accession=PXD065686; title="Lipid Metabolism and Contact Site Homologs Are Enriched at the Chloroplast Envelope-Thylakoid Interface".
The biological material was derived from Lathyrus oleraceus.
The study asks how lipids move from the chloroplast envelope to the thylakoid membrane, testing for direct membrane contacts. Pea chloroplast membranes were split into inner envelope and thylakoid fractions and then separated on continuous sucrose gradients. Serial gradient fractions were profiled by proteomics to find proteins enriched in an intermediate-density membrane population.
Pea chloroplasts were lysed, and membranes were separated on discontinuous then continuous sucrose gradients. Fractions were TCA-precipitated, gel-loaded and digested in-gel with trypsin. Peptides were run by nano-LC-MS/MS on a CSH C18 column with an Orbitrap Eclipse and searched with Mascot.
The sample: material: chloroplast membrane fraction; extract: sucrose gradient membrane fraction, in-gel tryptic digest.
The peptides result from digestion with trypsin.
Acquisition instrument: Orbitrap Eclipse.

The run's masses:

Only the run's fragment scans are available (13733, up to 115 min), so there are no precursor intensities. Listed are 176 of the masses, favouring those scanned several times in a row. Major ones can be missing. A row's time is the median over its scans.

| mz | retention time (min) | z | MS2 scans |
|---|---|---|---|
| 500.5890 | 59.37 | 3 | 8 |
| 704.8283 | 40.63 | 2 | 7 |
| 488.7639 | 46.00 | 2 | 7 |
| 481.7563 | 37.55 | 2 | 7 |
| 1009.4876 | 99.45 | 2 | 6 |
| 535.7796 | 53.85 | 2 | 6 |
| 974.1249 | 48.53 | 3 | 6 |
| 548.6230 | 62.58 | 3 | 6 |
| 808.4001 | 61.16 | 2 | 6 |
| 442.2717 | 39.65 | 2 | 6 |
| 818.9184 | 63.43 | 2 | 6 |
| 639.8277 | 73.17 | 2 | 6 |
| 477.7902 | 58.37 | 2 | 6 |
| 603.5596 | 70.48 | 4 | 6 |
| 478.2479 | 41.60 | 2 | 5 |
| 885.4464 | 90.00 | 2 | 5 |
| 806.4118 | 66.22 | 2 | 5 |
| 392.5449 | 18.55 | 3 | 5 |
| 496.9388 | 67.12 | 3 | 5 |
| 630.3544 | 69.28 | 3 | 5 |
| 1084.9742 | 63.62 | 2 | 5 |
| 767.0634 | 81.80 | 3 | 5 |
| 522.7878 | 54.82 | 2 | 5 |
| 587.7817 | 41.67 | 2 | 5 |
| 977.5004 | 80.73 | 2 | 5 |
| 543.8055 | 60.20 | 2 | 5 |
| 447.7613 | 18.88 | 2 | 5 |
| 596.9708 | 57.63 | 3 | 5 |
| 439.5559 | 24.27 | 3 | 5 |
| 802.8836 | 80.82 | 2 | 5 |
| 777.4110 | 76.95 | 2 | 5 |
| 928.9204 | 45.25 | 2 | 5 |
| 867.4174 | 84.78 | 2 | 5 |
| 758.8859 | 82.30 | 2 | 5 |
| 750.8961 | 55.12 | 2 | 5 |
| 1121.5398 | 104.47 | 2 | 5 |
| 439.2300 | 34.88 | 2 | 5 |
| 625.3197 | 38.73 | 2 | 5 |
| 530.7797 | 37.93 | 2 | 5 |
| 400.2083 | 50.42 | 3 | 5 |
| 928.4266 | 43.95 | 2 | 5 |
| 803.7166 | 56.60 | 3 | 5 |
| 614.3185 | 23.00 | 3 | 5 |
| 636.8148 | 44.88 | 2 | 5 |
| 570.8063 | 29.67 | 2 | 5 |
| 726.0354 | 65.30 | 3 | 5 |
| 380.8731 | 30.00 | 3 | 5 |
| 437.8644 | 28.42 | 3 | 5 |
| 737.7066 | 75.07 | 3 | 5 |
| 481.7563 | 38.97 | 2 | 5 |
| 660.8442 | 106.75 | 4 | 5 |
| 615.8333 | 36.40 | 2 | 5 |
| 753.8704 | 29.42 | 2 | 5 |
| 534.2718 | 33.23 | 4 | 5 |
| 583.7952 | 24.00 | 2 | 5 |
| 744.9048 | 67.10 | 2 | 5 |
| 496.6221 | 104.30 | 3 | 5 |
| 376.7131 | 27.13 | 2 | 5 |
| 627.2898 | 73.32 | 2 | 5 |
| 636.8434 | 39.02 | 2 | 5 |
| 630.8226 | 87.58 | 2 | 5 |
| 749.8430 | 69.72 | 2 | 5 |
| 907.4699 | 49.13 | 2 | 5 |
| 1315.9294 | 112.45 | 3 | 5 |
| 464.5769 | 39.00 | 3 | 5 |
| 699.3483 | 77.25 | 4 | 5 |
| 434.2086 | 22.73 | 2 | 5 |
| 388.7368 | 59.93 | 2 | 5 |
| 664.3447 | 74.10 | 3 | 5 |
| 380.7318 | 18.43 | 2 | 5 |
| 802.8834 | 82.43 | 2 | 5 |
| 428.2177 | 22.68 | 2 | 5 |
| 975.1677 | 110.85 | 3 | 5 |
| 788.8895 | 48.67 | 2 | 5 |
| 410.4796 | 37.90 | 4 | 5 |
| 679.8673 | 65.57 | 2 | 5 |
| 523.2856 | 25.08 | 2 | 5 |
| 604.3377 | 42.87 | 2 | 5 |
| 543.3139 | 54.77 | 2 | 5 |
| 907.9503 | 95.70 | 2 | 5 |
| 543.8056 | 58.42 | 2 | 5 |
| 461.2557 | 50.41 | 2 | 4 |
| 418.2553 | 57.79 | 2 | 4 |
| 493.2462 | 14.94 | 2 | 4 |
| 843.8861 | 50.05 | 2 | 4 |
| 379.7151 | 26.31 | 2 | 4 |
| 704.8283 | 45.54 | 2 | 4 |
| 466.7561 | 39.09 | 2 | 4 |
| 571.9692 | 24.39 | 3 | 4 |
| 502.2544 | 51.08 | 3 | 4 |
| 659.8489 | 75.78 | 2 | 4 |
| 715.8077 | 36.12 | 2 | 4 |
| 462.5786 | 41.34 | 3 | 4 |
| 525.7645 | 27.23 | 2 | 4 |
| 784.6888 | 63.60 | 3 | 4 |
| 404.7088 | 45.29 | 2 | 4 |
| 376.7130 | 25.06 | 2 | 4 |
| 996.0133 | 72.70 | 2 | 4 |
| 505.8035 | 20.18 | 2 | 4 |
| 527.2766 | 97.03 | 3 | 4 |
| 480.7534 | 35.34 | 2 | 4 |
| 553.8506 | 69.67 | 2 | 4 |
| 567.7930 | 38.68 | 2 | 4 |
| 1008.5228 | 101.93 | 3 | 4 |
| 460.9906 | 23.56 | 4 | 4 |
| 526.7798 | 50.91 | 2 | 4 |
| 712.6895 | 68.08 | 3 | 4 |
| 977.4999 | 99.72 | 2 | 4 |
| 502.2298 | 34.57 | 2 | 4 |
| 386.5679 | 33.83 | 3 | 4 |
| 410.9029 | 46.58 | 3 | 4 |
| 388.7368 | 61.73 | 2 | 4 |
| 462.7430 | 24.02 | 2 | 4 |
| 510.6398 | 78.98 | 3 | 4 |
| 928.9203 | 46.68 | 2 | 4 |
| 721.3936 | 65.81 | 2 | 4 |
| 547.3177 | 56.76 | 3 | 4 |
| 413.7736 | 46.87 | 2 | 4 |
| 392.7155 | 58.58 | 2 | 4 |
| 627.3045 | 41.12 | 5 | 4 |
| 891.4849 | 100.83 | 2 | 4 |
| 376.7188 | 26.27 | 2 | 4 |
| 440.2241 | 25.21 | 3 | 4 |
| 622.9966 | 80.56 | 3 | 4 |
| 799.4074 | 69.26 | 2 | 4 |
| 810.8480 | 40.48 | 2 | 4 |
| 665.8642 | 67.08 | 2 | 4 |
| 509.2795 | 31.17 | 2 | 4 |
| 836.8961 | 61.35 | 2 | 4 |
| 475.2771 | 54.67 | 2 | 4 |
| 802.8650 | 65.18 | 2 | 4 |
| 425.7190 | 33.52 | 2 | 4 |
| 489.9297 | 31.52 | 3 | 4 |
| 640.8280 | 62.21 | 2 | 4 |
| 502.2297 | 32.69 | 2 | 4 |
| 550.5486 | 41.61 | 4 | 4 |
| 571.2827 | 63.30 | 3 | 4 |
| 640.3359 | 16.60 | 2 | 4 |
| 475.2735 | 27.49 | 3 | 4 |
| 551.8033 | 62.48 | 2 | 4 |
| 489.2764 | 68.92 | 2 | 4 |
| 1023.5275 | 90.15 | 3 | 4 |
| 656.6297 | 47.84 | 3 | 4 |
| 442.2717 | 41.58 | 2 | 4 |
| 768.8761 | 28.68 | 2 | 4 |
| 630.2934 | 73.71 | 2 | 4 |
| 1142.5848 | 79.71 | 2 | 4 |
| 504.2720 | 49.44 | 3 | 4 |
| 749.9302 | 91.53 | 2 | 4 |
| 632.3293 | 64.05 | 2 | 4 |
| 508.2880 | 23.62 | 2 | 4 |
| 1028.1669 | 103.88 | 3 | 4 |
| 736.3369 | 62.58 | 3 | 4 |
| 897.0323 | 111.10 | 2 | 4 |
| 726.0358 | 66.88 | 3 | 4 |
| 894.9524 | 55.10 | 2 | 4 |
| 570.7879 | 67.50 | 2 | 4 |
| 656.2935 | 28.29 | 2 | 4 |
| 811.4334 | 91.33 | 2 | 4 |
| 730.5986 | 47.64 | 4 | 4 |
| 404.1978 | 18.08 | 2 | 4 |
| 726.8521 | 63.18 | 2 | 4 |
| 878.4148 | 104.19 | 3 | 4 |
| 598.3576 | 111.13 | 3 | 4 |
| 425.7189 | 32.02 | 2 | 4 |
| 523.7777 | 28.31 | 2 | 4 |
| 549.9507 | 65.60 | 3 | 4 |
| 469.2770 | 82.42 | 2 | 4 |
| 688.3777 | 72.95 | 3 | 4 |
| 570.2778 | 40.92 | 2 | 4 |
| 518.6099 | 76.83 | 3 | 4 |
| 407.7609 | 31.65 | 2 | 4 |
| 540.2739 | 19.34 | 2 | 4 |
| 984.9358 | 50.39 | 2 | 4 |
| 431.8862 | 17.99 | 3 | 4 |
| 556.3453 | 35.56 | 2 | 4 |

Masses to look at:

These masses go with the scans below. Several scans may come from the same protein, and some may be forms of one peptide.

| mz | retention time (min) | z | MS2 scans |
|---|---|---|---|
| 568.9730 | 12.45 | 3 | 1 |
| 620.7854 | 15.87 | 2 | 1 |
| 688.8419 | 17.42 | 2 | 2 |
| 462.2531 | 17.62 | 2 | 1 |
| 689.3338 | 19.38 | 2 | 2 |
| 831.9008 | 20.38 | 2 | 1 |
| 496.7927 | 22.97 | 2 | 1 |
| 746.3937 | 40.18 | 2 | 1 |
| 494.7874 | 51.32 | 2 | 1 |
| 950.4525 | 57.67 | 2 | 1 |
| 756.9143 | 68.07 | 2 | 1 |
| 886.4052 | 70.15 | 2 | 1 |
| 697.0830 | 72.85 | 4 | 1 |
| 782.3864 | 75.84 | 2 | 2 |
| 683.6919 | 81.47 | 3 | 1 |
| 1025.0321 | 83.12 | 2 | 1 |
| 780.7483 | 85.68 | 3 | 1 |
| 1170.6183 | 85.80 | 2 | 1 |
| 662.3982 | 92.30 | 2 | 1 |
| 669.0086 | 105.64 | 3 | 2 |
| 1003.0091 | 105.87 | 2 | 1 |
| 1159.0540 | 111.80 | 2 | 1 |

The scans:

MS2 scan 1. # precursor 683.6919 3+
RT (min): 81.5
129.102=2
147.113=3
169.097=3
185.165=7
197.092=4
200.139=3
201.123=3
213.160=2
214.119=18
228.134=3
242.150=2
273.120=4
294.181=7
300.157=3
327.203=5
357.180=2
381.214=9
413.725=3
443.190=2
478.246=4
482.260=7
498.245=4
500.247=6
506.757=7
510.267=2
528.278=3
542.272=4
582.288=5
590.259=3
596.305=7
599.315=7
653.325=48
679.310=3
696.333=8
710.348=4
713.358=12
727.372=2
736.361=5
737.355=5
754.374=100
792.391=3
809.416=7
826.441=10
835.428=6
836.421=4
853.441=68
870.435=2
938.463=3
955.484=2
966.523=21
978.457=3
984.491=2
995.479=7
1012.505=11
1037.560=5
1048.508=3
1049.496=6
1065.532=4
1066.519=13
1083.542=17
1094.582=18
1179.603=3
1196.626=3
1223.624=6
Peptide matches:
- VNLSNANLEGALVTGNTSFK - 0.99
Source protein: Thylakoid lumenal 15 kDa protein 1, chloroplastic (KIW84_053625, A0A9D4WT81)
Assignments: 129.102 -> y1-H2O, 147.113 -> y1, 185.165 -> internal LV-CO, 197.092 -> b2-NH3, 200.139 -> internal NL-CO, 201.123 -> internal LS, 213.160 -> internal LV, 214.119 -> b2, 228.134 -> internal NL, 242.150 -> internal GAL, 273.120 -> internal SNA, 294.181 -> y2, 300.157 -> internal LEG, 327.203 -> b3, 357.180 -> internal NLE, 381.214 -> y3, 482.260 -> y4, 510.267 -> b5-H2O, 528.278 -> b5, 582.288 -> b6-NH3, 596.305 -> y5, 599.315 -> b6, 653.325 -> y6, 696.333 -> b7-NH3, 713.358 -> b7, 736.361 -> y7-H2O, 754.374 -> y7, 809.416 -> b8-NH3, 826.441 -> b8, 835.428 -> y8-H2O, 836.421 -> y8-NH3, 853.441 -> y8, 938.463 -> b9-NH3, 955.484 -> b9, 966.523 -> y9, 995.479 -> b10-NH3, 1012.505 -> b10, 1037.560 -> y10, 1065.532 -> b11-H2O, 1066.519 -> b11-NH3, 1083.542 -> b11, 1094.582 -> y11, 1179.603 -> b12-NH3, 1196.626 -> b12, 1223.624 -> y12

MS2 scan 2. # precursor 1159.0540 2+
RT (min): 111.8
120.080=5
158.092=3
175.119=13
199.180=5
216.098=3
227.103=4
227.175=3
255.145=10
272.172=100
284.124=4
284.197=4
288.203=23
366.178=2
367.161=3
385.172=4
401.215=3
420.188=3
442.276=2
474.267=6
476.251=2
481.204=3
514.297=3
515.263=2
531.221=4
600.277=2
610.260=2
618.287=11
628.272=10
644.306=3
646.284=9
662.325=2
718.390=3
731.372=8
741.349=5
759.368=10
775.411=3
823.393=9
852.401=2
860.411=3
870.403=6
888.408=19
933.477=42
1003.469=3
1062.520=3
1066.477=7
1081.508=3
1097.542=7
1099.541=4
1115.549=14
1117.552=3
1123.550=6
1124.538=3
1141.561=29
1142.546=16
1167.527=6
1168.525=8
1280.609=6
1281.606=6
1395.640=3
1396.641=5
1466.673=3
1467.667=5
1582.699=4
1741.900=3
Peptide matches:
- LLGASFFDADLTGADFSDADLR - 0.99
Source protein: Thylakoid lumenal 15 kDa protein 1, chloroplastic (KIW84_053625, A0A9D4WT81)
Assignments: 120.080 -> imm. F, 158.092 -> y1-NH3, 175.119 -> y1, 199.180 -> a2, 227.175 -> b2, 284.197 -> b3, 288.203 -> y2, 474.267 -> y4, 718.390 -> b7-H2O, 823.393 -> y7, 1066.477 -> y10, 1167.527 -> y11, 1168.525 -> y11 iso1, 1280.609 -> y12, 1281.606 -> y12 iso1, 1395.640 -> y13, 1396.641 -> y13 iso1, 1466.673 -> y14, 1467.667 -> y14 iso1

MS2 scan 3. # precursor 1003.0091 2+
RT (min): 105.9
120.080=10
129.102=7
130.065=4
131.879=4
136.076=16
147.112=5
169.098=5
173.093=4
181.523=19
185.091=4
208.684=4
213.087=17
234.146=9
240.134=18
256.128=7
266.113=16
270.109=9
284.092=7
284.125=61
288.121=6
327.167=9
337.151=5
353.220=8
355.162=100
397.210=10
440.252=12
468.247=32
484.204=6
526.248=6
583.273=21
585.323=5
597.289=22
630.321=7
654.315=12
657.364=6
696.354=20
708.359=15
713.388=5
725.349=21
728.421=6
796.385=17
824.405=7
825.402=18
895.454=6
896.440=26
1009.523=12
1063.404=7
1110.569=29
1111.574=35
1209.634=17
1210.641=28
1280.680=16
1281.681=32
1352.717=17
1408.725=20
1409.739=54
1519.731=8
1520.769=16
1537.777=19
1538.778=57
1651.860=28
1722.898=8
Peptide matches:
- DPAAIEGAAVTLAELGEYSK - 0.99
Source protein: Uncharacterized protein (KIW84_076871, A0A9D5A003)
Assignments: 129.102 -> y1-H2O, 136.076 -> imm. Y, 147.112 -> y1, 169.098 -> internal PA, 185.091 -> a2, 213.087 -> b2, 234.146 -> y2, 240.134 -> internal PAA, 256.128 -> a3, 266.113 -> b3-H2O, 284.125 -> b3, 327.167 -> a4, 337.151 -> b4-H2O, 353.220 -> internal PAAI, 355.162 -> b4, 397.210 -> y3, 440.252 -> a5, 468.247 -> b5, 526.248 -> y4, 583.273 -> y5, 597.289 -> b6, 654.315 -> b7, 696.354 -> y6, 725.349 -> b8, 796.385 -> b9, 825.402 -> y7, 895.454 -> b10, 896.440 -> y8, 1009.523 -> y9, 1110.569 -> y10, 1111.574 -> y10 iso1, 1209.634 -> y11, 1280.680 -> y12, 1408.725 -> y14, 1520.769 -> y15-NH3, 1537.777 -> y15

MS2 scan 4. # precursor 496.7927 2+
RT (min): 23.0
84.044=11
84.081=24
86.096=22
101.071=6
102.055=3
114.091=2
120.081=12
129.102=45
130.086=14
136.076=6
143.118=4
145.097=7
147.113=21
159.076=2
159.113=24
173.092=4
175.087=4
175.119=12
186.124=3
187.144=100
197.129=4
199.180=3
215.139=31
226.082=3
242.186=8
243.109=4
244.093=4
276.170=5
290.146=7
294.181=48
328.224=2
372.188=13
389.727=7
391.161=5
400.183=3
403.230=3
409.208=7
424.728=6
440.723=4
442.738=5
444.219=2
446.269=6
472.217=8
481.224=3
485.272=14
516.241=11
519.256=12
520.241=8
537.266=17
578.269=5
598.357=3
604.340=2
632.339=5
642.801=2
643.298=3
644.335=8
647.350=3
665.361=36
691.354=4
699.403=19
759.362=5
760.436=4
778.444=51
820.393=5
Peptide matches:
- TLIKQDFK - 0.99
Source protein: Thylakoid lumenal 15 kDa protein 1, chloroplastic (KIW84_053625, A0A9D4WT81)
Assignments: 84.044 -> imm. Q-NH3, 84.081 -> imm. K-NH3, 86.096 -> imm. L/I, 101.071 -> imm. Q, 120.081 -> imm. F, 129.102 -> y1-H2O, 130.086 -> y1-NH3, 147.113 -> y1, 187.144 -> a2, 197.129 -> b2-H2O, 215.139 -> b2, 242.186 -> internal IK, 244.093 -> internal QD, 276.170 -> y2-H2O, 294.181 -> y2, 328.224 -> b3, 372.188 -> internal KQD, 389.727 -> y6++, 391.161 -> internal QDF, 409.208 -> y3, 446.269 -> y7++, 485.272 -> internal IKQD, 519.256 -> y4-H2O, 520.241 -> y4-NH3, 537.266 -> y4, 647.350 -> y5-H2O, 665.361 -> y5, 699.403 -> b6, 760.436 -> y6-H2O, 778.444 -> y6

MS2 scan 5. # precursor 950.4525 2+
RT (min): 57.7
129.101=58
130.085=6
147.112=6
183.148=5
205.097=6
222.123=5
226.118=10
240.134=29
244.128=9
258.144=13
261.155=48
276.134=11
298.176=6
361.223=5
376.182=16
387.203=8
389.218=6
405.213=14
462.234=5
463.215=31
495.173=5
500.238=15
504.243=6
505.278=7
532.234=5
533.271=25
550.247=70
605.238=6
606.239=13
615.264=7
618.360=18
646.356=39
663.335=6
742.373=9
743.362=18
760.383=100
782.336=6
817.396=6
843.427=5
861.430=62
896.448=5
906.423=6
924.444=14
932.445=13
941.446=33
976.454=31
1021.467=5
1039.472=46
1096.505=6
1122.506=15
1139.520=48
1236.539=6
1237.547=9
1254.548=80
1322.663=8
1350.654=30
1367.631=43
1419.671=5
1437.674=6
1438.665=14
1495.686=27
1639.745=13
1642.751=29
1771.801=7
Peptide matches:
- KEFGAIDYDTPISSDNK - 0.99
Source protein: Uncharacterized protein (KIW84_076871, A0A9D5A003)
Assignments: 129.101 -> y1-H2O, 130.085 -> y1-NH3, 147.112 -> y1, 205.097 -> internal FG, 240.134 -> b2-H2O, 244.128 -> y2-NH3, 258.144 -> b2, 261.155 -> y2, 276.134 -> internal FGA, 298.176 -> internal PIS, 376.182 -> y3, 387.203 -> b3-H2O, 389.218 -> internal FGAI, 405.213 -> b3, 462.234 -> b4, 463.215 -> y4, 495.173 -> internal DYDT, 500.238 -> internal PISSD, 505.278 -> a5, 532.234 -> y5-H2O, 533.271 -> b5, 550.247 -> y5, 618.360 -> a6, 646.356 -> b6, 663.335 -> y6, 742.373 -> y7-H2O, 760.383 -> y7, 843.427 -> y8-H2O, 861.430 -> y8, 896.448 -> a8, 924.444 -> b8, 941.446 -> p-H2O++, 976.454 -> y9, 1021.467 -> b9-H2O, 1039.472 -> b9, 1122.506 -> b10-H2O, 1139.520 -> y10, 1236.539 -> y11-H2O, 1237.547 -> y11-H2O iso1, 1254.548 -> y11, 1322.663 -> a12, 1350.654 -> b12, 1367.631 -> y12, 1419.671 -> b13-H2O, 1438.665 -> y13, 1495.686 -> y14, 1639.745 -> b15, 1642.751 -> y15, 1771.801 -> y16

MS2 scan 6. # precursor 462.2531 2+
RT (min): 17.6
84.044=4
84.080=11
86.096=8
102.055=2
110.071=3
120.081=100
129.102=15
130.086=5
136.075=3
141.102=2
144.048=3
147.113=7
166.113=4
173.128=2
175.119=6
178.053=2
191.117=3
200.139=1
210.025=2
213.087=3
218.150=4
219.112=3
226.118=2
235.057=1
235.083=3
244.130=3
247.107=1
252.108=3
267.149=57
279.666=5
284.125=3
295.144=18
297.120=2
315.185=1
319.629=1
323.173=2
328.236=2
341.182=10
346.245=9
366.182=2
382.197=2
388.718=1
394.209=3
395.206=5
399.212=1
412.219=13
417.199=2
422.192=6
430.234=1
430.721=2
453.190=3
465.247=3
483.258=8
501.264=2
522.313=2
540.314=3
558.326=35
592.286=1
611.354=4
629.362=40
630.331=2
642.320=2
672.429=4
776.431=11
Peptide matches:
- FFAPDKAK - 0.99
Source protein: Uncharacterized protein (KIW84_076871, A0A9D5A003)
Assignments: 84.080 -> imm. K-NH3, 120.081 -> imm. F, 129.102 -> y1-H2O, 130.086 -> y1-NH3, 147.113 -> y1, 191.117 -> internal FA-CO, 200.139 -> y2-H2O, 213.087 -> internal PD, 218.150 -> y2, 219.112 -> internal FA, 244.130 -> internal DK, 267.149 -> a2, 279.666 -> y5++, 284.125 -> internal APD, 295.144 -> b2, 315.185 -> y6++, 328.236 -> y3-H2O, 341.182 -> internal PDK, 346.245 -> y3, 366.182 -> b3, 388.718 -> y7++, 412.219 -> internal APDK, 540.314 -> y5-H2O, 558.326 -> y5, 611.354 -> y6-H2O, 629.362 -> y6, 776.431 -> y7

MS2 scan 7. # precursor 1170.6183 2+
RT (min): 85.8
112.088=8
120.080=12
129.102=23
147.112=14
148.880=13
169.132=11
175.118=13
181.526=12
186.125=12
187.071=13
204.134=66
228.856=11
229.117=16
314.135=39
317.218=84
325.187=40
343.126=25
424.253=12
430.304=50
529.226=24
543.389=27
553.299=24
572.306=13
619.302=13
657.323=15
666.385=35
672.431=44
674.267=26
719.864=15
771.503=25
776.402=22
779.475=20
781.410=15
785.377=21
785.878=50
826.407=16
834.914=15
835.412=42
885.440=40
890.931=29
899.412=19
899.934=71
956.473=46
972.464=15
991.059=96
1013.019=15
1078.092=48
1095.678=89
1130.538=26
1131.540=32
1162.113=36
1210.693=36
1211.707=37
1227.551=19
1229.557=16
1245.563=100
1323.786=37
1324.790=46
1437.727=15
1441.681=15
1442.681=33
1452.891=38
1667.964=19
Peptide matches:
- ADSSPTDSQKLDPVQVELLLGK - 0.99
Source protein: Uncharacterized protein (KIW84_076871, A0A9D5A003)
Assignments: 129.102 -> y1-H2O, 147.112 -> y1, 186.125 -> y2-H2O, 187.071 -> b2, 204.134 -> y2, 229.117 -> internal LD, 314.135 -> internal PTD, 317.218 -> y3, 325.187 -> internal PVQ, 343.126 -> b4-H2O, 424.253 -> internal PVQV, 430.304 -> y4, 529.226 -> internal PTDSQ, 543.389 -> y5, 553.299 -> internal PVQVE, 657.323 -> internal PTDSQK, 666.385 -> internal PVQVEL, 672.431 -> y6, 674.267 -> b7, 771.503 -> y7, 785.377 -> b15++, 826.407 -> b16-NH3++, 834.914 -> b16++, 890.931 -> b17-NH3++, 899.412 -> b17++, 1095.678 -> y10, 1130.538 -> b11, 1131.540 -> b11 iso1, 1162.113 -> p-NH3++, 1210.693 -> y11, 1211.707 -> y11 iso1, 1227.551 -> b12-H2O, 1245.563 -> b12, 1323.786 -> y12, 1324.790 -> y12 iso1, 1441.681 -> b14

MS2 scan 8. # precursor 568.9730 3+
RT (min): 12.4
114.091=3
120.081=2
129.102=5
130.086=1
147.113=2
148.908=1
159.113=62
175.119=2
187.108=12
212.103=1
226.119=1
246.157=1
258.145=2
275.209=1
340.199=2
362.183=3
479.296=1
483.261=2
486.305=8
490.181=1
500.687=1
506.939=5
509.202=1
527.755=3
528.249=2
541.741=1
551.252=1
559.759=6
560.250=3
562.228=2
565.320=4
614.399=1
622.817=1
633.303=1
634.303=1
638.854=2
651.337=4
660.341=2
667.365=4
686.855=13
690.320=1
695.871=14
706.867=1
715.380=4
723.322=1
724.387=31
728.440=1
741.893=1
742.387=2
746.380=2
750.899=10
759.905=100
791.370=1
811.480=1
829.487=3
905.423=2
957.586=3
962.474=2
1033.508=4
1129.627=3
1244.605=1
Peptide matches:
- SVAGGGFGDKTNKPNKK - 0.99
Source protein: Uncharacterized protein (KIW84_076871, A0A9D5A003)
Assignments: 120.081 -> imm. F, 129.102 -> y1-H2O, 130.086 -> y1-NH3, 147.113 -> y1, 159.113 -> a2, 187.108 -> b2, 212.103 -> internal PN, 258.145 -> b3, 275.209 -> y2, 340.199 -> internal NKP, 479.296 -> y8++, 483.261 -> y14+++, 486.305 -> y4, 506.939 -> y15+++, 565.320 -> y10++, 614.399 -> y5, 633.303 -> b8, 638.854 -> y11++, 667.365 -> y12++, 695.871 -> y13++, 715.380 -> y14-H2O++, 724.387 -> y14++, 728.440 -> y6, 750.899 -> y15-H2O++, 759.905 -> y15++, 811.480 -> y7-H2O, 829.487 -> y7, 957.586 -> y8, 1129.627 -> y10

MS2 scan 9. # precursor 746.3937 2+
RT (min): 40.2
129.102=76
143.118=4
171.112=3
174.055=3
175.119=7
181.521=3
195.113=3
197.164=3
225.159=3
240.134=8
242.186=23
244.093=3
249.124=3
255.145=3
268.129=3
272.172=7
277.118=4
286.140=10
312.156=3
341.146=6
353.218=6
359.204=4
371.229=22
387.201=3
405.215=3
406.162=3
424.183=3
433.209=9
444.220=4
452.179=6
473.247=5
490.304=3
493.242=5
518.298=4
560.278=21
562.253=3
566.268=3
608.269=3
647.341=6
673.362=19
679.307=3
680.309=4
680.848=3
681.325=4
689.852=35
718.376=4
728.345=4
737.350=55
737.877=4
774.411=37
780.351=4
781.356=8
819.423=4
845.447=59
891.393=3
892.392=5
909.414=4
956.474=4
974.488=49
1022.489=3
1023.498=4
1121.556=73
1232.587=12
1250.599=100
Peptide matches:
- LKEFEATLSNSPR - 0.99
Source protein: Uncharacterized protein (KIW84_076871, A0A9D5A003)
Assignments: 175.119 -> y1, 225.159 -> b2-NH3, 242.186 -> b2, 249.124 -> internal EF-CO, 255.145 -> y2-NH3, 272.172 -> y2, 277.118 -> internal EF, 353.218 -> b3-H2O, 359.204 -> y3, 371.229 -> b3, 387.201 -> internal KEF-H2O, 405.215 -> internal KEF, 406.162 -> internal EFE, 473.247 -> y4, 490.304 -> a4, 518.298 -> b4, 560.278 -> y5, 647.341 -> b5, 673.362 -> y6, 680.848 -> y12-H2O++, 689.852 -> y12++, 718.376 -> b6, 737.877 -> p-NH3++, 774.411 -> y7, 819.423 -> b7, 845.447 -> y8, 956.474 -> y9-H2O, 974.488 -> y9, 1121.556 -> y10, 1232.587 -> y11-H2O, 1250.599 -> y11

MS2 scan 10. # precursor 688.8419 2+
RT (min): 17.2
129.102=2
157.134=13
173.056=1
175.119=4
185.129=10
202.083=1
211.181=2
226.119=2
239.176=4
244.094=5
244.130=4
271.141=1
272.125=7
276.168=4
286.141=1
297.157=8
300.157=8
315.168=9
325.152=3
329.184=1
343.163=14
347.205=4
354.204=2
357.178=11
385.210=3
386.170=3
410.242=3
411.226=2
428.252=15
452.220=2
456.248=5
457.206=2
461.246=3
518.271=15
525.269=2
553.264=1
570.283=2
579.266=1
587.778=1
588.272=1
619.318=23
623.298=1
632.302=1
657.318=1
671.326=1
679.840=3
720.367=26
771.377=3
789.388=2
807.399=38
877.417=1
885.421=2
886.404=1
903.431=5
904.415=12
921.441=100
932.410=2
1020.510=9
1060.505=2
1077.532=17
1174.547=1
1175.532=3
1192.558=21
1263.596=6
Peptide matches:
- IADGVNSTTGNATR - 0.99
Source protein: Thylakoid lumenal 15 kDa protein 1, chloroplastic (KIW84_053625, A0A9D4WT81)
Assignments: 157.134 -> a2, 173.056 -> internal DG, 175.119 -> y1, 185.129 -> b2, 202.083 -> internal NS, 244.094 -> internal ADG, 271.141 -> internal GVN, 272.125 -> internal DGV, 276.168 -> y2, 300.157 -> b3, 329.184 -> a4, 343.163 -> internal ADGV, 347.205 -> y3, 357.178 -> b4, 386.170 -> internal DGVN, 428.252 -> a5, 452.220 -> y9-H2O++, 456.248 -> b5, 461.246 -> y4, 518.271 -> y5, 553.264 -> b6-NH3, 587.778 -> y12-H2O++, 588.272 -> y12-NH3++, 619.318 -> y6, 623.298 -> y13-H2O++, 632.302 -> y13++, 657.318 -> b7, 679.840 -> p-H2O++, 720.367 -> y7, 789.388 -> y8-H2O, 807.399 -> y8, 903.431 -> y9-H2O, 904.415 -> y9-NH3, 921.441 -> y9, 1020.510 -> y10, 1060.505 -> y11-NH3, 1077.532 -> y11, 1174.547 -> y12-H2O, 1175.532 -> y12-NH3, 1192.558 -> y12, 1263.596 -> y13

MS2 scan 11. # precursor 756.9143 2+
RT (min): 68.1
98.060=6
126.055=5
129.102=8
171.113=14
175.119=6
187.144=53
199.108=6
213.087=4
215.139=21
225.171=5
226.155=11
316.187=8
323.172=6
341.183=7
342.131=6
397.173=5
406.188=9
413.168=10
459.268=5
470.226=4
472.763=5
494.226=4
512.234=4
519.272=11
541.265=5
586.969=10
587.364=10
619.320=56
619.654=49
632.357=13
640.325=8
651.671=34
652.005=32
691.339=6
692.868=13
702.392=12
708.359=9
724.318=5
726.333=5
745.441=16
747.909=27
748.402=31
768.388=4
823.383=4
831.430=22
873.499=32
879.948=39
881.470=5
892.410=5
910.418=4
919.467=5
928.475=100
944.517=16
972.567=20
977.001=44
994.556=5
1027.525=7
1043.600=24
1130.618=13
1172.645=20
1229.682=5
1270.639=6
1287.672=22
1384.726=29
Peptide matches:
- KPDEAVQLLLAC(+57.02)R - 0.99
Source protein: Uncharacterized protein (KIW84_076871, A0A9D5A003)
Assignments: 175.119 -> y1, 226.155 -> b2, 323.172 -> b3-H2O, 341.183 -> b3, 342.131 -> internal PDE, 406.188 -> y3, 413.168 -> internal PDEA, 470.226 -> b4, 512.234 -> internal PDEAV, 519.272 -> y4, 541.265 -> b5, 632.357 -> y5, 640.325 -> b6, 692.868 -> y12++, 745.441 -> y6, 747.909 -> p-H2O++, 748.402 -> p-NH3++, 768.388 -> b7, 873.499 -> y7, 881.470 -> b8, 972.567 -> y8, 994.556 -> b9, 1043.600 -> y9, 1172.645 -> y10, 1270.639 -> y11-NH3, 1287.672 -> y11, 1384.726 -> y12

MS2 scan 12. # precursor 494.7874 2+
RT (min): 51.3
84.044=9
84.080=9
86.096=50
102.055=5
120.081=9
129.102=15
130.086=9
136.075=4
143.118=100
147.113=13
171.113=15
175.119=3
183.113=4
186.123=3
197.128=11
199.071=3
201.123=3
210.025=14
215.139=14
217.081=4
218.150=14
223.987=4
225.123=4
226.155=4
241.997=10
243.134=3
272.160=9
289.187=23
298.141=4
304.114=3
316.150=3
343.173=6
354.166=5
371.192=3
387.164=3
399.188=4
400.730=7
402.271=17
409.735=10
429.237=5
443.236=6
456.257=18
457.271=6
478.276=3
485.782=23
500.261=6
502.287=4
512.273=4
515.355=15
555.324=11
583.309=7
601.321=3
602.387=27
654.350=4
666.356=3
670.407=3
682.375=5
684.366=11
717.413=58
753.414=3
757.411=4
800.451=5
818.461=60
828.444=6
Peptide matches:
- GLTN(+0.98)SLLAAK - 0.99
Source protein: Uncharacterized protein (KIW84_076871, A0A9D5A003)
Assignments: 84.080 -> imm. K-NH3, 86.096 -> imm. L/I, 129.102 -> y1-H2O, 130.086 -> y1-NH3, 143.118 -> a2, 147.113 -> y1, 171.113 -> b2, 197.128 -> internal LT-H2O, 199.071 -> internal TN(+0.98)-H2O, 201.123 -> y2-NH3, 215.139 -> internal LT, 217.081 -> internal TN(+0.98), 218.150 -> y2, 272.160 -> b3, 289.187 -> y3, 298.141 -> internal N(+0.98)SL-H2O, 304.114 -> internal TN(+0.98)S, 316.150 -> internal N(+0.98)SL, 400.730 -> y8-H2O++, 402.271 -> y4, 409.735 -> y8++, 429.237 -> internal N(+0.98)SLL, 457.271 -> y9-H2O++, 485.782 -> p-H2O++, 515.355 -> y5, 602.387 -> y6, 682.375 -> b7-H2O, 717.413 -> y7, 753.414 -> b8-H2O, 800.451 -> y8-H2O, 818.461 -> y8

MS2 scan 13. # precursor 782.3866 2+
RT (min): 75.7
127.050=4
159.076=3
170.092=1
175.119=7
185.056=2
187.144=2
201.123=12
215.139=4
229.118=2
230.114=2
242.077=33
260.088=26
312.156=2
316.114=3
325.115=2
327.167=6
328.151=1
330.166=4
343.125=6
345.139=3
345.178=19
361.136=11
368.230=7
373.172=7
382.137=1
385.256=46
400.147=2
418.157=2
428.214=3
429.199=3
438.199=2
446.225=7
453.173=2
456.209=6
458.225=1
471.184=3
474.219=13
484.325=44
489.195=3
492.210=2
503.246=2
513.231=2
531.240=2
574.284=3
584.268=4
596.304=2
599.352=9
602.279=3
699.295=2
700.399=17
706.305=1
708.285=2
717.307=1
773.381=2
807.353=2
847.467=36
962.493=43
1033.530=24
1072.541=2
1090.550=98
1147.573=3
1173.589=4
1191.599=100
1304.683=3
Peptide matches:
- GSDITGADFTDVPLR - 0.99
Source protein: Thylakoid lumenal 15 kDa protein 1, chloroplastic (KIW84_053625, A0A9D4WT81)
Assignments: 127.050 -> b2-H2O, 159.076 -> internal TG, 175.119 -> y1, 187.144 -> internal IT-CO, 201.123 -> internal DI-CO, 215.139 -> internal IT, 229.118 -> internal DI, 230.114 -> internal TGA, 242.077 -> b3-H2O, 260.088 -> b3, 312.156 -> internal DVP, 330.166 -> internal DIT, 345.139 -> internal TGAD, 345.178 -> a4, 368.230 -> y3-NH3, 373.172 -> b4, 385.256 -> y3, 446.225 -> a5, 456.209 -> b5-H2O, 474.219 -> b5, 484.325 -> y4, 503.246 -> a6, 513.231 -> b6-H2O, 531.240 -> b6, 574.284 -> a7, 584.268 -> b7-H2O, 596.304 -> y11++, 599.352 -> y5, 602.279 -> b7, 699.295 -> b8-H2O, 700.399 -> y6, 717.307 -> b8, 773.381 -> p-H2O++, 847.467 -> y7, 962.493 -> y8, 1033.530 -> y9, 1072.541 -> y10-H2O, 1090.550 -> y10, 1173.589 -> y11-H2O, 1191.599 -> y11, 1304.683 -> y12

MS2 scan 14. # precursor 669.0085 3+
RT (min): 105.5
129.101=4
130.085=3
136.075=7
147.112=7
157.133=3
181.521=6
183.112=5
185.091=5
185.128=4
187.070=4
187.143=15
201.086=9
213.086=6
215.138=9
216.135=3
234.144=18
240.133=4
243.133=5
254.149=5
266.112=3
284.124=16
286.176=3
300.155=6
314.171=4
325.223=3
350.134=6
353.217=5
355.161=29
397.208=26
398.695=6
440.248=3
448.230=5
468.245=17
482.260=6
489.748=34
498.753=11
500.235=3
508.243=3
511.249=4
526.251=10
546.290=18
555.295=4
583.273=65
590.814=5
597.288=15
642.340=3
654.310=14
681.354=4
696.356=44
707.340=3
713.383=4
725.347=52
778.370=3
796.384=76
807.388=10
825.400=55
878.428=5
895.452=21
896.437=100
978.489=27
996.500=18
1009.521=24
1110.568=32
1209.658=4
The same neutral mass as scan 3, in a different charge state and at about the same time. Recurring here: that scan's y3, y4, y5, y6, y7, y8, y9 and y10.
Peptide matches:
- DPAAIEGAAVTLAELGEYSK - 0.98
Source protein: Uncharacterized protein (KIW84_076871, A0A9D5A003)
Assignments: 129.101 -> y1-H2O, 130.085 -> y1-NH3, 136.075 -> imm. Y, 147.112 -> y1, 157.133 -> internal AI-CO, 185.091 -> a2, 185.128 -> internal AI, 187.070 -> internal EG, 187.143 -> internal TL-CO, 201.086 -> internal AE, 213.086 -> b2, 215.138 -> internal TL, 216.135 -> y2-H2O, 234.144 -> y2, 240.133 -> internal PAA, 243.133 -> internal IE, 266.112 -> b3-H2O, 284.124 -> b3, 286.176 -> internal TLA, 300.155 -> internal IEG, 314.171 -> internal AIE, 350.134 -> internal GEY, 353.217 -> internal PAAI, 355.161 -> b4, 397.208 -> y3, 440.248 -> a5, 468.245 -> b5, 482.260 -> internal PAAIE, 508.243 -> y4-H2O, 526.251 -> y4, 583.273 -> y5, 597.288 -> b6, 654.310 -> b7, 696.356 -> y6, 707.340 -> b8-H2O, 725.347 -> b8, 778.370 -> b9-H2O, 796.384 -> b9, 807.388 -> y7-H2O, 825.400 -> y7, 878.428 -> y8-H2O, 895.452 -> b10, 896.437 -> y8, 978.489 -> b11-H2O, 996.500 -> b11, 1009.521 -> y9, 1110.568 -> y10

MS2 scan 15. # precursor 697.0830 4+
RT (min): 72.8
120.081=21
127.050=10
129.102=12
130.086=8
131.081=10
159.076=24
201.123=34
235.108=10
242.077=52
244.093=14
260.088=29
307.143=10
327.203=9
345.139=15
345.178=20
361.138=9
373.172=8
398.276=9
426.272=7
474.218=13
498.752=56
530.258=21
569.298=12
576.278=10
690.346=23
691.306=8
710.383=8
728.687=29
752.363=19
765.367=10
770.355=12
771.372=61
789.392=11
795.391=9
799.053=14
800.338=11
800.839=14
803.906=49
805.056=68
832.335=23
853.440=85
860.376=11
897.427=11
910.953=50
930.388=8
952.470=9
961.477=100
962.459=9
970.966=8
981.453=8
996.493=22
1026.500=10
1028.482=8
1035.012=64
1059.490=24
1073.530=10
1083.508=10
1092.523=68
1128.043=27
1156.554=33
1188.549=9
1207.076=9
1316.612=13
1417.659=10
Relative to scan 13, this peptide measures about 1221.54 Da heavier. Shared peaks include scan 13's b3, b4 and b5. Moved by the same mass, divided by the ion's charge: scan 13's y11++ to 1207.076 (y20++ here).
Peptide matches:
- GSDITGADFTDVPLREDQREYLC(+57.02)K - 0.99
Source protein: Thylakoid lumenal 15 kDa protein 1, chloroplastic (KIW84_053625, A0A9D4WT81)
Assignments: 120.081 -> imm. F, 127.050 -> b2-H2O, 129.102 -> y1-H2O, 130.086 -> y1-NH3, 131.081 -> internal TG-CO, 159.076 -> internal TG, 242.077 -> b3-H2O, 244.093 -> internal DQ, 260.088 -> b3, 307.143 -> y2, 345.139 -> internal TGAD, 345.178 -> a4, 373.172 -> b4, 474.218 -> b5, 498.752 -> y7++, 569.298 -> y13+++, 690.346 -> y16+++, 728.687 -> y17+++, 752.363 -> y18+++, 771.372 -> y19+++, 795.391 -> y12-NH3++, 803.906 -> y12++, 805.056 -> y20+++, 853.440 -> y13++, 910.953 -> y14++, 952.470 -> y15-H2O++, 961.477 -> y15++, 996.493 -> y7, 1026.500 -> y16-NH3++, 1035.012 -> y16++, 1092.523 -> y17++, 1128.043 -> y18++, 1156.554 -> y19++, 1207.076 -> y20++

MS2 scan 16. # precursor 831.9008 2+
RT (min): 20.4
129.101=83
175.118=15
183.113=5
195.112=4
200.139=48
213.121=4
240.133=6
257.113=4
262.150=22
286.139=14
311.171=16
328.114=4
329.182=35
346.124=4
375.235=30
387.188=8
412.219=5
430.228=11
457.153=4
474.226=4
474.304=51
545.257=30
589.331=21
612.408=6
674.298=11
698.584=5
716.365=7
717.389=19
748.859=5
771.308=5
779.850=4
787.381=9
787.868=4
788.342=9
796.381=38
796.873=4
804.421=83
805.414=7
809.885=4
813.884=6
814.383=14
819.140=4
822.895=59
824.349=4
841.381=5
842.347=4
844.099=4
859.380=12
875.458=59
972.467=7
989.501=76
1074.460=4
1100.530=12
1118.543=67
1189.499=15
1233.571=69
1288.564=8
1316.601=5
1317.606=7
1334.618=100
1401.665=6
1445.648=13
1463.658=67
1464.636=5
Peptide matches:
- AKETDENASQDVLSR - 0.99
Source protein: Ubiquitin-like protease family profile domain-containing protein (KIW84_061068, A0A9D4W1D4)
Assignments: 175.118 -> y1, 183.113 -> b2-NH3, 200.139 -> b2, 262.150 -> y2, 311.171 -> b3-H2O, 328.114 -> internal ETD-H2O, 329.182 -> b3, 346.124 -> internal ETD, 375.235 -> y3, 412.219 -> b4-H2O, 430.228 -> b4, 474.304 -> y4, 545.257 -> b5, 589.331 -> y5, 674.298 -> b6, 717.389 -> y6, 787.868 -> y14-NH3++, 788.342 -> b7, 796.381 -> y14++, 804.421 -> y7, 822.895 -> p-H2O++, 842.347 -> b8-NH3, 859.380 -> b8, 875.458 -> y8, 972.467 -> y9-NH3, 989.501 -> y9, 1074.460 -> b10, 1100.530 -> y10-H2O, 1118.543 -> y10, 1189.499 -> b11, 1233.571 -> y11, 1288.564 -> b12, 1316.601 -> y12-H2O, 1317.606 -> y12-H2O iso1, 1334.618 -> y12, 1445.648 -> y13-H2O, 1463.658 -> y13

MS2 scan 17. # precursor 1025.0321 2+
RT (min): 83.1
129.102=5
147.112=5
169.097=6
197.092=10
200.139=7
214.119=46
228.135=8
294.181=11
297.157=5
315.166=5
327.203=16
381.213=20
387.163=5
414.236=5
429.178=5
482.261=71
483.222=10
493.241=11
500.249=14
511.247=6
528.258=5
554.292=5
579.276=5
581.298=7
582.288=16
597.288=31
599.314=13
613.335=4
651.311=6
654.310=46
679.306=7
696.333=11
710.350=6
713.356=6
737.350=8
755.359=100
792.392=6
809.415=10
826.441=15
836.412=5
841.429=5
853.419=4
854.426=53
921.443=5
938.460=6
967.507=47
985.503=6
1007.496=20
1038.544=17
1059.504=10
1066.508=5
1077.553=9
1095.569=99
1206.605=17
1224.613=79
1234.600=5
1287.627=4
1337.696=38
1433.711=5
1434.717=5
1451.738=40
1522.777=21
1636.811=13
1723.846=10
The same neutral mass as scan 1, in a different charge state, but 2 min later. Recurring here: that scan's b3, b6, b7, b8, y1, y2, y3 and y4.
Peptide matches:
- VNLSNANLEGALVTGNTSFK - 0.99
Source protein: Thylakoid lumenal 15 kDa protein 1, chloroplastic (KIW84_053625, A0A9D4WT81)
Assignments: 129.102 -> y1-H2O, 147.112 -> y1, 197.092 -> b2-NH3, 214.119 -> b2, 294.181 -> y2, 297.157 -> internal NLS-H2O, 315.166 -> internal NLS, 327.203 -> b3, 381.213 -> y3, 387.163 -> internal SNAN, 414.236 -> b4, 482.261 -> y4, 511.247 -> b5-NH3, 579.276 -> y5-NH3, 581.298 -> b6-H2O, 582.288 -> b6-NH3, 599.314 -> b6, 696.333 -> b7-NH3, 713.356 -> b7, 737.350 -> y7-NH3, 809.415 -> b8-NH3, 826.441 -> b8, 836.412 -> y8-NH3, 853.419 -> y17-NH3++, 938.460 -> b9-NH3, 1066.508 -> b11-NH3, 1077.553 -> y11-NH3, 1206.605 -> y12-NH3

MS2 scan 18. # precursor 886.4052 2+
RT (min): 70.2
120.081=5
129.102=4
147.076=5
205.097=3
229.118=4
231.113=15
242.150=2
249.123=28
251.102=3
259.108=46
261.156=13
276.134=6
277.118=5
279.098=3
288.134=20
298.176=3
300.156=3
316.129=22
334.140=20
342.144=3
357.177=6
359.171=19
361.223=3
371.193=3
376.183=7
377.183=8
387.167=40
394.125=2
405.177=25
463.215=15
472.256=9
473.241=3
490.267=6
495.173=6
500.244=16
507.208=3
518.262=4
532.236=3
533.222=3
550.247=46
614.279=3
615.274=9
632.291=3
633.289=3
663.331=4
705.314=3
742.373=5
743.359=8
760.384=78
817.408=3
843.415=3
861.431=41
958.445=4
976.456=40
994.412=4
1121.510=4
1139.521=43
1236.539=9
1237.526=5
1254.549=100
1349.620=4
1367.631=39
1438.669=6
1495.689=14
Compared with scan 5, this peptide measures about 128.09 Da lighter. The peaks in common include that scan's y7, y8, y9, y10, y11, y12, y13 and y14. Shifted by that mass: scan 5's b3 to 277.118 (b2 here), b4 to 334.140 (b3 here), b5 to 405.177 (b4 here), b6 to 518.262 (b5 here).
Peptide matches:
- EFGAIDYDTPISSDNK - 0.99
Source protein: Uncharacterized protein (KIW84_076871, A0A9D5A003)
Assignments: 120.081 -> imm. F, 129.102 -> y1-H2O, 205.097 -> internal FG, 229.118 -> internal ID, 242.150 -> internal GAI, 249.123 -> a2, 251.102 -> internal DY-CO, 259.108 -> b2-H2O, 261.156 -> y2, 276.134 -> internal FGA, 277.118 -> b2, 279.098 -> internal DY, 298.176 -> internal PIS, 300.156 -> internal AID, 316.129 -> b3-H2O, 334.140 -> b3, 357.177 -> internal GAID, 376.183 -> y3, 377.183 -> a4, 387.167 -> b4-H2O, 394.125 -> internal DYD, 405.177 -> b4, 463.215 -> y4, 490.267 -> a5, 495.173 -> internal DYDT, 507.208 -> internal IDYD, 518.262 -> b5, 532.236 -> y5-H2O, 533.222 -> y5-NH3, 550.247 -> y5, 614.279 -> internal PISSDN, 615.274 -> b6-H2O, 633.289 -> b6, 663.331 -> y6, 742.373 -> y7-H2O, 743.359 -> y7-NH3, 760.384 -> y7, 843.415 -> y8-H2O, 861.431 -> y8, 958.445 -> y9-H2O, 976.456 -> y9, 994.412 -> b9-H2O, 1121.510 -> y10-H2O, 1139.521 -> y10, 1236.539 -> y11-H2O, 1237.526 -> y11-NH3, 1254.549 -> y11, 1349.620 -> y12-H2O, 1367.631 -> y12, 1438.669 -> y13, 1495.689 -> y14

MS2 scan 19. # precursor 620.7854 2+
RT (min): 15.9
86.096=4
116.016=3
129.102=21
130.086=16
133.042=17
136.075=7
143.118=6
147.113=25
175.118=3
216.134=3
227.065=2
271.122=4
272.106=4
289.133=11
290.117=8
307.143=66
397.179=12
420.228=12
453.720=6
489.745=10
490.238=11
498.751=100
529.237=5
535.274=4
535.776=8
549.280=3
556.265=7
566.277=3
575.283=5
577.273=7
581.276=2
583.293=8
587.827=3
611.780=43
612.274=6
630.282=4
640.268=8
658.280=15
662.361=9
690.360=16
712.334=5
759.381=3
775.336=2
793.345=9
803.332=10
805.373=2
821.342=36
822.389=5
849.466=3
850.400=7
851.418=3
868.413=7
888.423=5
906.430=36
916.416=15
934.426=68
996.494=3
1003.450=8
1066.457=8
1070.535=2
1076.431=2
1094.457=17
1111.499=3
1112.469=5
Relative to scan 15, the neutral mass is about 1544.75 Da lighter. The peaks in common include scan 15's y2, y7 and y7++.
Peptide matches:
- EDQREYLC(+57.02)K - 0.99
Source protein: Thylakoid lumenal 15 kDa protein 1, chloroplastic (KIW84_053625, A0A9D4WT81)
Assignments: 86.096 -> imm. L/I, 129.102 -> y1-H2O, 130.086 -> y1-NH3, 133.042 -> imm. C(cam), 136.075 -> imm. Y, 147.113 -> y1, 227.065 -> b2-H2O, 289.133 -> y2-H2O, 290.117 -> y2-NH3, 307.143 -> y2, 420.228 -> y3, 489.745 -> y7-H2O++, 490.238 -> y7-NH3++, 498.751 -> y7++, 529.237 -> b4, 556.265 -> y8++, 577.273 -> internal QREY, 583.293 -> y4, 611.780 -> p-H2O++, 612.274 -> p-NH3++, 630.282 -> a5, 640.268 -> b5-H2O, 658.280 -> b5, 712.334 -> y5, 793.345 -> a6, 803.332 -> b6-H2O, 821.342 -> b6, 906.430 -> a7, 916.416 -> b7-H2O, 934.426 -> b7, 996.494 -> y7, 1066.457 -> a8, 1094.457 -> b8

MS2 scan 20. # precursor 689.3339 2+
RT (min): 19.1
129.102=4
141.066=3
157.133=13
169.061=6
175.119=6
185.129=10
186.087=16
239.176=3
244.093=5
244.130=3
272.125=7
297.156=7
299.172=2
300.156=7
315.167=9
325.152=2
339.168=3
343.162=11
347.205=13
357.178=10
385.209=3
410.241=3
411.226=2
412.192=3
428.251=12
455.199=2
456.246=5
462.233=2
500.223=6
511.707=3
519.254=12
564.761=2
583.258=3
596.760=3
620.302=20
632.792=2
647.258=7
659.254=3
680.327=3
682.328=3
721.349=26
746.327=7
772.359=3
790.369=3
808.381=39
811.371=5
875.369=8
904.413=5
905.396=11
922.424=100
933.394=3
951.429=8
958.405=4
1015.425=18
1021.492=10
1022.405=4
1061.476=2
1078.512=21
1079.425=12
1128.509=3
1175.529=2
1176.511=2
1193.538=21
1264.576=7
Relative to scan 10, this peptide measures about 0.98 Da heavier. Shared peaks include scan 10's b2, b3, b4, b5, y1 and y3. Shifted by that mass: scan 10's y4 to 462.233, y5 to 519.254, y6 to 620.302, y7 to 721.349, y8 to 808.381.
Peptide matches:
- IADGVNSTTGN(+0.98)ATR - 0.99
Source protein: Thylakoid lumenal 15 kDa protein 1, chloroplastic (KIW84_053625, A0A9D4WT81)
Assignments: 157.133 -> a2, 175.119 -> y1, 185.129 -> b2, 244.093 -> internal ADG, 272.125 -> internal DGV, 300.156 -> b3, 339.168 -> b4-H2O, 343.162 -> internal ADGV, 347.205 -> y3, 357.178 -> b4, 428.251 -> a5, 456.246 -> b5, 462.233 -> y4, 519.254 -> y5, 620.302 -> y6, 632.792 -> y13++, 680.327 -> p-H2O++, 721.349 -> y7, 790.369 -> y8-H2O, 808.381 -> y8, 904.413 -> y9-H2O, 905.396 -> y9-NH3, 922.424 -> y9, 1021.492 -> y10, 1078.512 -> y11, 1175.529 -> y12-H2O, 1176.511 -> y12-NH3, 1193.538 -> y12, 1264.576 -> y13

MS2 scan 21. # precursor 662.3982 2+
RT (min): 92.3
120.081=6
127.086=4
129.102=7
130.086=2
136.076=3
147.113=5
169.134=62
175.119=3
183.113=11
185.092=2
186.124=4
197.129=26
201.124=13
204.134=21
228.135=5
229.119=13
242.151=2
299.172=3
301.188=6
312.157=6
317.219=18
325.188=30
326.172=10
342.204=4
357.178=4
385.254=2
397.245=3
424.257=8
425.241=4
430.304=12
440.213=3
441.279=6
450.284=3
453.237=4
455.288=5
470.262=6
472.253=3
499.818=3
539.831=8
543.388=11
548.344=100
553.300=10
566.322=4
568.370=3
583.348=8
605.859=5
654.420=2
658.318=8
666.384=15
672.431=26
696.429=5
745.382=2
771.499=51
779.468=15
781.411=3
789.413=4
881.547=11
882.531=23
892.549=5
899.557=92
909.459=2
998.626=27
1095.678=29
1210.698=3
Against scan 7, this peptide measures about 1016.44 Da lighter. The peaks in common include that scan's y2, y3, y4, y5, y6, y7, y10 and y11. Shifted by that mass: scan 7's b12 to 229.119 (b2 here), b14 to 425.241 (b4 here).
Peptide matches:
- LDPVQVELLLGK - 0.99
Source protein: Uncharacterized protein (KIW84_076871, A0A9D5A003)
Assignments: 129.102 -> y1-H2O, 130.086 -> y1-NH3, 147.113 -> y1, 169.134 -> internal PV-CO, 186.124 -> y2-H2O, 197.129 -> internal PV, 201.124 -> a2, 204.134 -> y2, 228.135 -> internal VQ, 229.119 -> b2, 312.157 -> internal DPV, 317.219 -> y3, 325.188 -> internal PVQ, 326.172 -> b3, 342.204 -> internal VEL, 357.178 -> internal QVE, 397.245 -> a4, 424.257 -> internal PVQV, 425.241 -> b4, 430.304 -> y4, 440.213 -> internal DPVQ, 441.279 -> y8-H2O++, 450.284 -> y8++, 455.288 -> internal VELL, 470.262 -> internal QVEL, 499.818 -> y9++, 539.831 -> y10-NH3++, 543.388 -> y5, 548.344 -> y10++, 553.300 -> b5, 605.859 -> y11++, 654.420 -> y6-H2O, 666.384 -> internal PVQVEL, 672.431 -> y6, 771.499 -> y7, 781.411 -> b7, 881.547 -> y8-H2O, 882.531 -> y8-NH3, 899.557 -> y8, 998.626 -> y9, 1095.678 -> y10, 1210.698 -> y11

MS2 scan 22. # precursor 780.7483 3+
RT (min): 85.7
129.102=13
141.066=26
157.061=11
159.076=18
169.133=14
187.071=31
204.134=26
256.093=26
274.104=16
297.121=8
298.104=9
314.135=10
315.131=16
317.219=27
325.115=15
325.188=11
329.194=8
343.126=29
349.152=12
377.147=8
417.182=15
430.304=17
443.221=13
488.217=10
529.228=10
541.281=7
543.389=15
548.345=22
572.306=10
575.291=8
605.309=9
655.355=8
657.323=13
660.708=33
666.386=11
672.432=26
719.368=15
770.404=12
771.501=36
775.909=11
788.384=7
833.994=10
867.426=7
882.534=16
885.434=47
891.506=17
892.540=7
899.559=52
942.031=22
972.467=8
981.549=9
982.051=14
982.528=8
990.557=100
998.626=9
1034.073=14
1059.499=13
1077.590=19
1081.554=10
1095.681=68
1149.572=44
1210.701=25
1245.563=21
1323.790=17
Same neutral mass as scan 7, at another charge and at about the same time. Shared peaks include scan 7's y3, y4, y5, y6, y7, y10, y11 and y12.
Peptide matches:
- ADSSPTDSQKLDPVQVELLLGK - 0.99
Source protein: Uncharacterized protein (KIW84_076871, A0A9D5A003)
Assignments: 129.102 -> y1-H2O, 159.076 -> a2, 187.071 -> b2, 204.134 -> y2, 256.093 -> b3-H2O, 274.104 -> b3, 314.135 -> internal PTD, 317.219 -> y3, 325.188 -> internal PVQ, 343.126 -> b4-H2O, 430.304 -> y4, 529.228 -> internal PTDSQ, 543.389 -> y5, 548.345 -> y10++, 657.323 -> internal PTDSQK, 666.386 -> internal PVQVEL, 672.432 -> y6, 771.501 -> y7, 833.994 -> y15++, 882.534 -> y8-NH3, 891.506 -> y16++, 899.559 -> y8, 942.031 -> y17++, 981.549 -> y18-H2O++, 982.051 -> y18-NH3++, 990.557 -> y18++, 998.626 -> y9, 1034.073 -> y19++, 1077.590 -> y20++, 1095.681 -> y10, 1210.701 -> y11, 1245.563 -> b12, 1323.790 -> y12

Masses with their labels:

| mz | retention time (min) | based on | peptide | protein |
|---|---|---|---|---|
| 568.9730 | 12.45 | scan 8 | SVAGGGFGDKTNKPNKK | Uncharacterized protein (A0A9D5A003) |
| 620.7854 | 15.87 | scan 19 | EDQREYLC(+57.02)K | Thylakoid lumenal 15 kDa protein 1, chloroplastic (A0A9D4WT81) |
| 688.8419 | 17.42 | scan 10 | IADGVNSTTGNATR | Thylakoid lumenal 15 kDa protein 1, chloroplastic (A0A9D4WT81) |
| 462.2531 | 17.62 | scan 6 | FFAPDKAK | Uncharacterized protein (A0A9D5A003) |
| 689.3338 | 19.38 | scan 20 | IADGVNSTTGN(+0.98)ATR | Thylakoid lumenal 15 kDa protein 1, chloroplastic (A0A9D4WT81) |
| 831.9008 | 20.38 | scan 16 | AKETDENASQDVLSR | Ubiquitin-like protease family profile domain-containing protein (A0A9D4W1D4) |
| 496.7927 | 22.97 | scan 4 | TLIKQDFK | Thylakoid lumenal 15 kDa protein 1, chloroplastic (A0A9D4WT81) |
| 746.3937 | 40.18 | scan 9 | LKEFEATLSNSPR | Uncharacterized protein (A0A9D5A003) |
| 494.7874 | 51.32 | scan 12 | GLTN(+0.98)SLLAAK | Uncharacterized protein (A0A9D5A003) |
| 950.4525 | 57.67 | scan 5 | KEFGAIDYDTPISSDNK | Uncharacterized protein (A0A9D5A003) |
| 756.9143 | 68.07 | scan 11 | KPDEAVQLLLAC(+57.02)R | Uncharacterized protein (A0A9D5A003) |
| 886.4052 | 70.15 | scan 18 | EFGAIDYDTPISSDNK | Uncharacterized protein (A0A9D5A003) |
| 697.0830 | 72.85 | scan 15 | GSDITGADFTDVPLREDQREYLC(+57.02)K | Thylakoid lumenal 15 kDa protein 1, chloroplastic (A0A9D4WT81) |
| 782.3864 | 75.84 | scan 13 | GSDITGADFTDVPLR | Thylakoid lumenal 15 kDa protein 1, chloroplastic (A0A9D4WT81) |
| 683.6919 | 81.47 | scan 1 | VNLSNANLEGALVTGNTSFK | Thylakoid lumenal 15 kDa protein 1, chloroplastic (A0A9D4WT81) |
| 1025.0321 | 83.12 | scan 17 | VNLSNANLEGALVTGNTSFK | Thylakoid lumenal 15 kDa protein 1, chloroplastic (A0A9D4WT81) |
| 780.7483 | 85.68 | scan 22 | ADSSPTDSQKLDPVQVELLLGK | Uncharacterized protein (A0A9D5A003) |
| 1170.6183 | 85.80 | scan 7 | ADSSPTDSQKLDPVQVELLLGK | Uncharacterized protein (A0A9D5A003) |
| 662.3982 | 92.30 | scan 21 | LDPVQVELLLGK | Uncharacterized protein (A0A9D5A003) |
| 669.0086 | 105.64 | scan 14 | DPAAIEGAAVTLAELGEYSK | Uncharacterized protein (A0A9D5A003) |
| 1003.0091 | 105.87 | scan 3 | DPAAIEGAAVTLAELGEYSK | Uncharacterized protein (A0A9D5A003) |
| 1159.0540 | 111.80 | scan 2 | LLGASFFDADLTGADFSDADLR | Thylakoid lumenal 15 kDa protein 1, chloroplastic (A0A9D4WT81) |

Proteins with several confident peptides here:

- Scans 1, 2, 4, 10, 13, 15, 17, 19 and 20: 7 peptides of Thylakoid lumenal 15 kDa protein 1, chloroplastic (KIW84_053625, A0A9D4WT81). These scans cover residues 102-109, 123-144 and 156-213 of its 219 residues.
- Scans 3, 5, 6, 7, 8, 9, 11, 12, 14, 18, 21 and 22: 10 peptides of Uncharacterized protein (KIW84_076871, A0A9D5A003). These scans cover residues 43-59, 118-134, 189-221, 277-299, 311-332 and 421-428 of its 436 residues.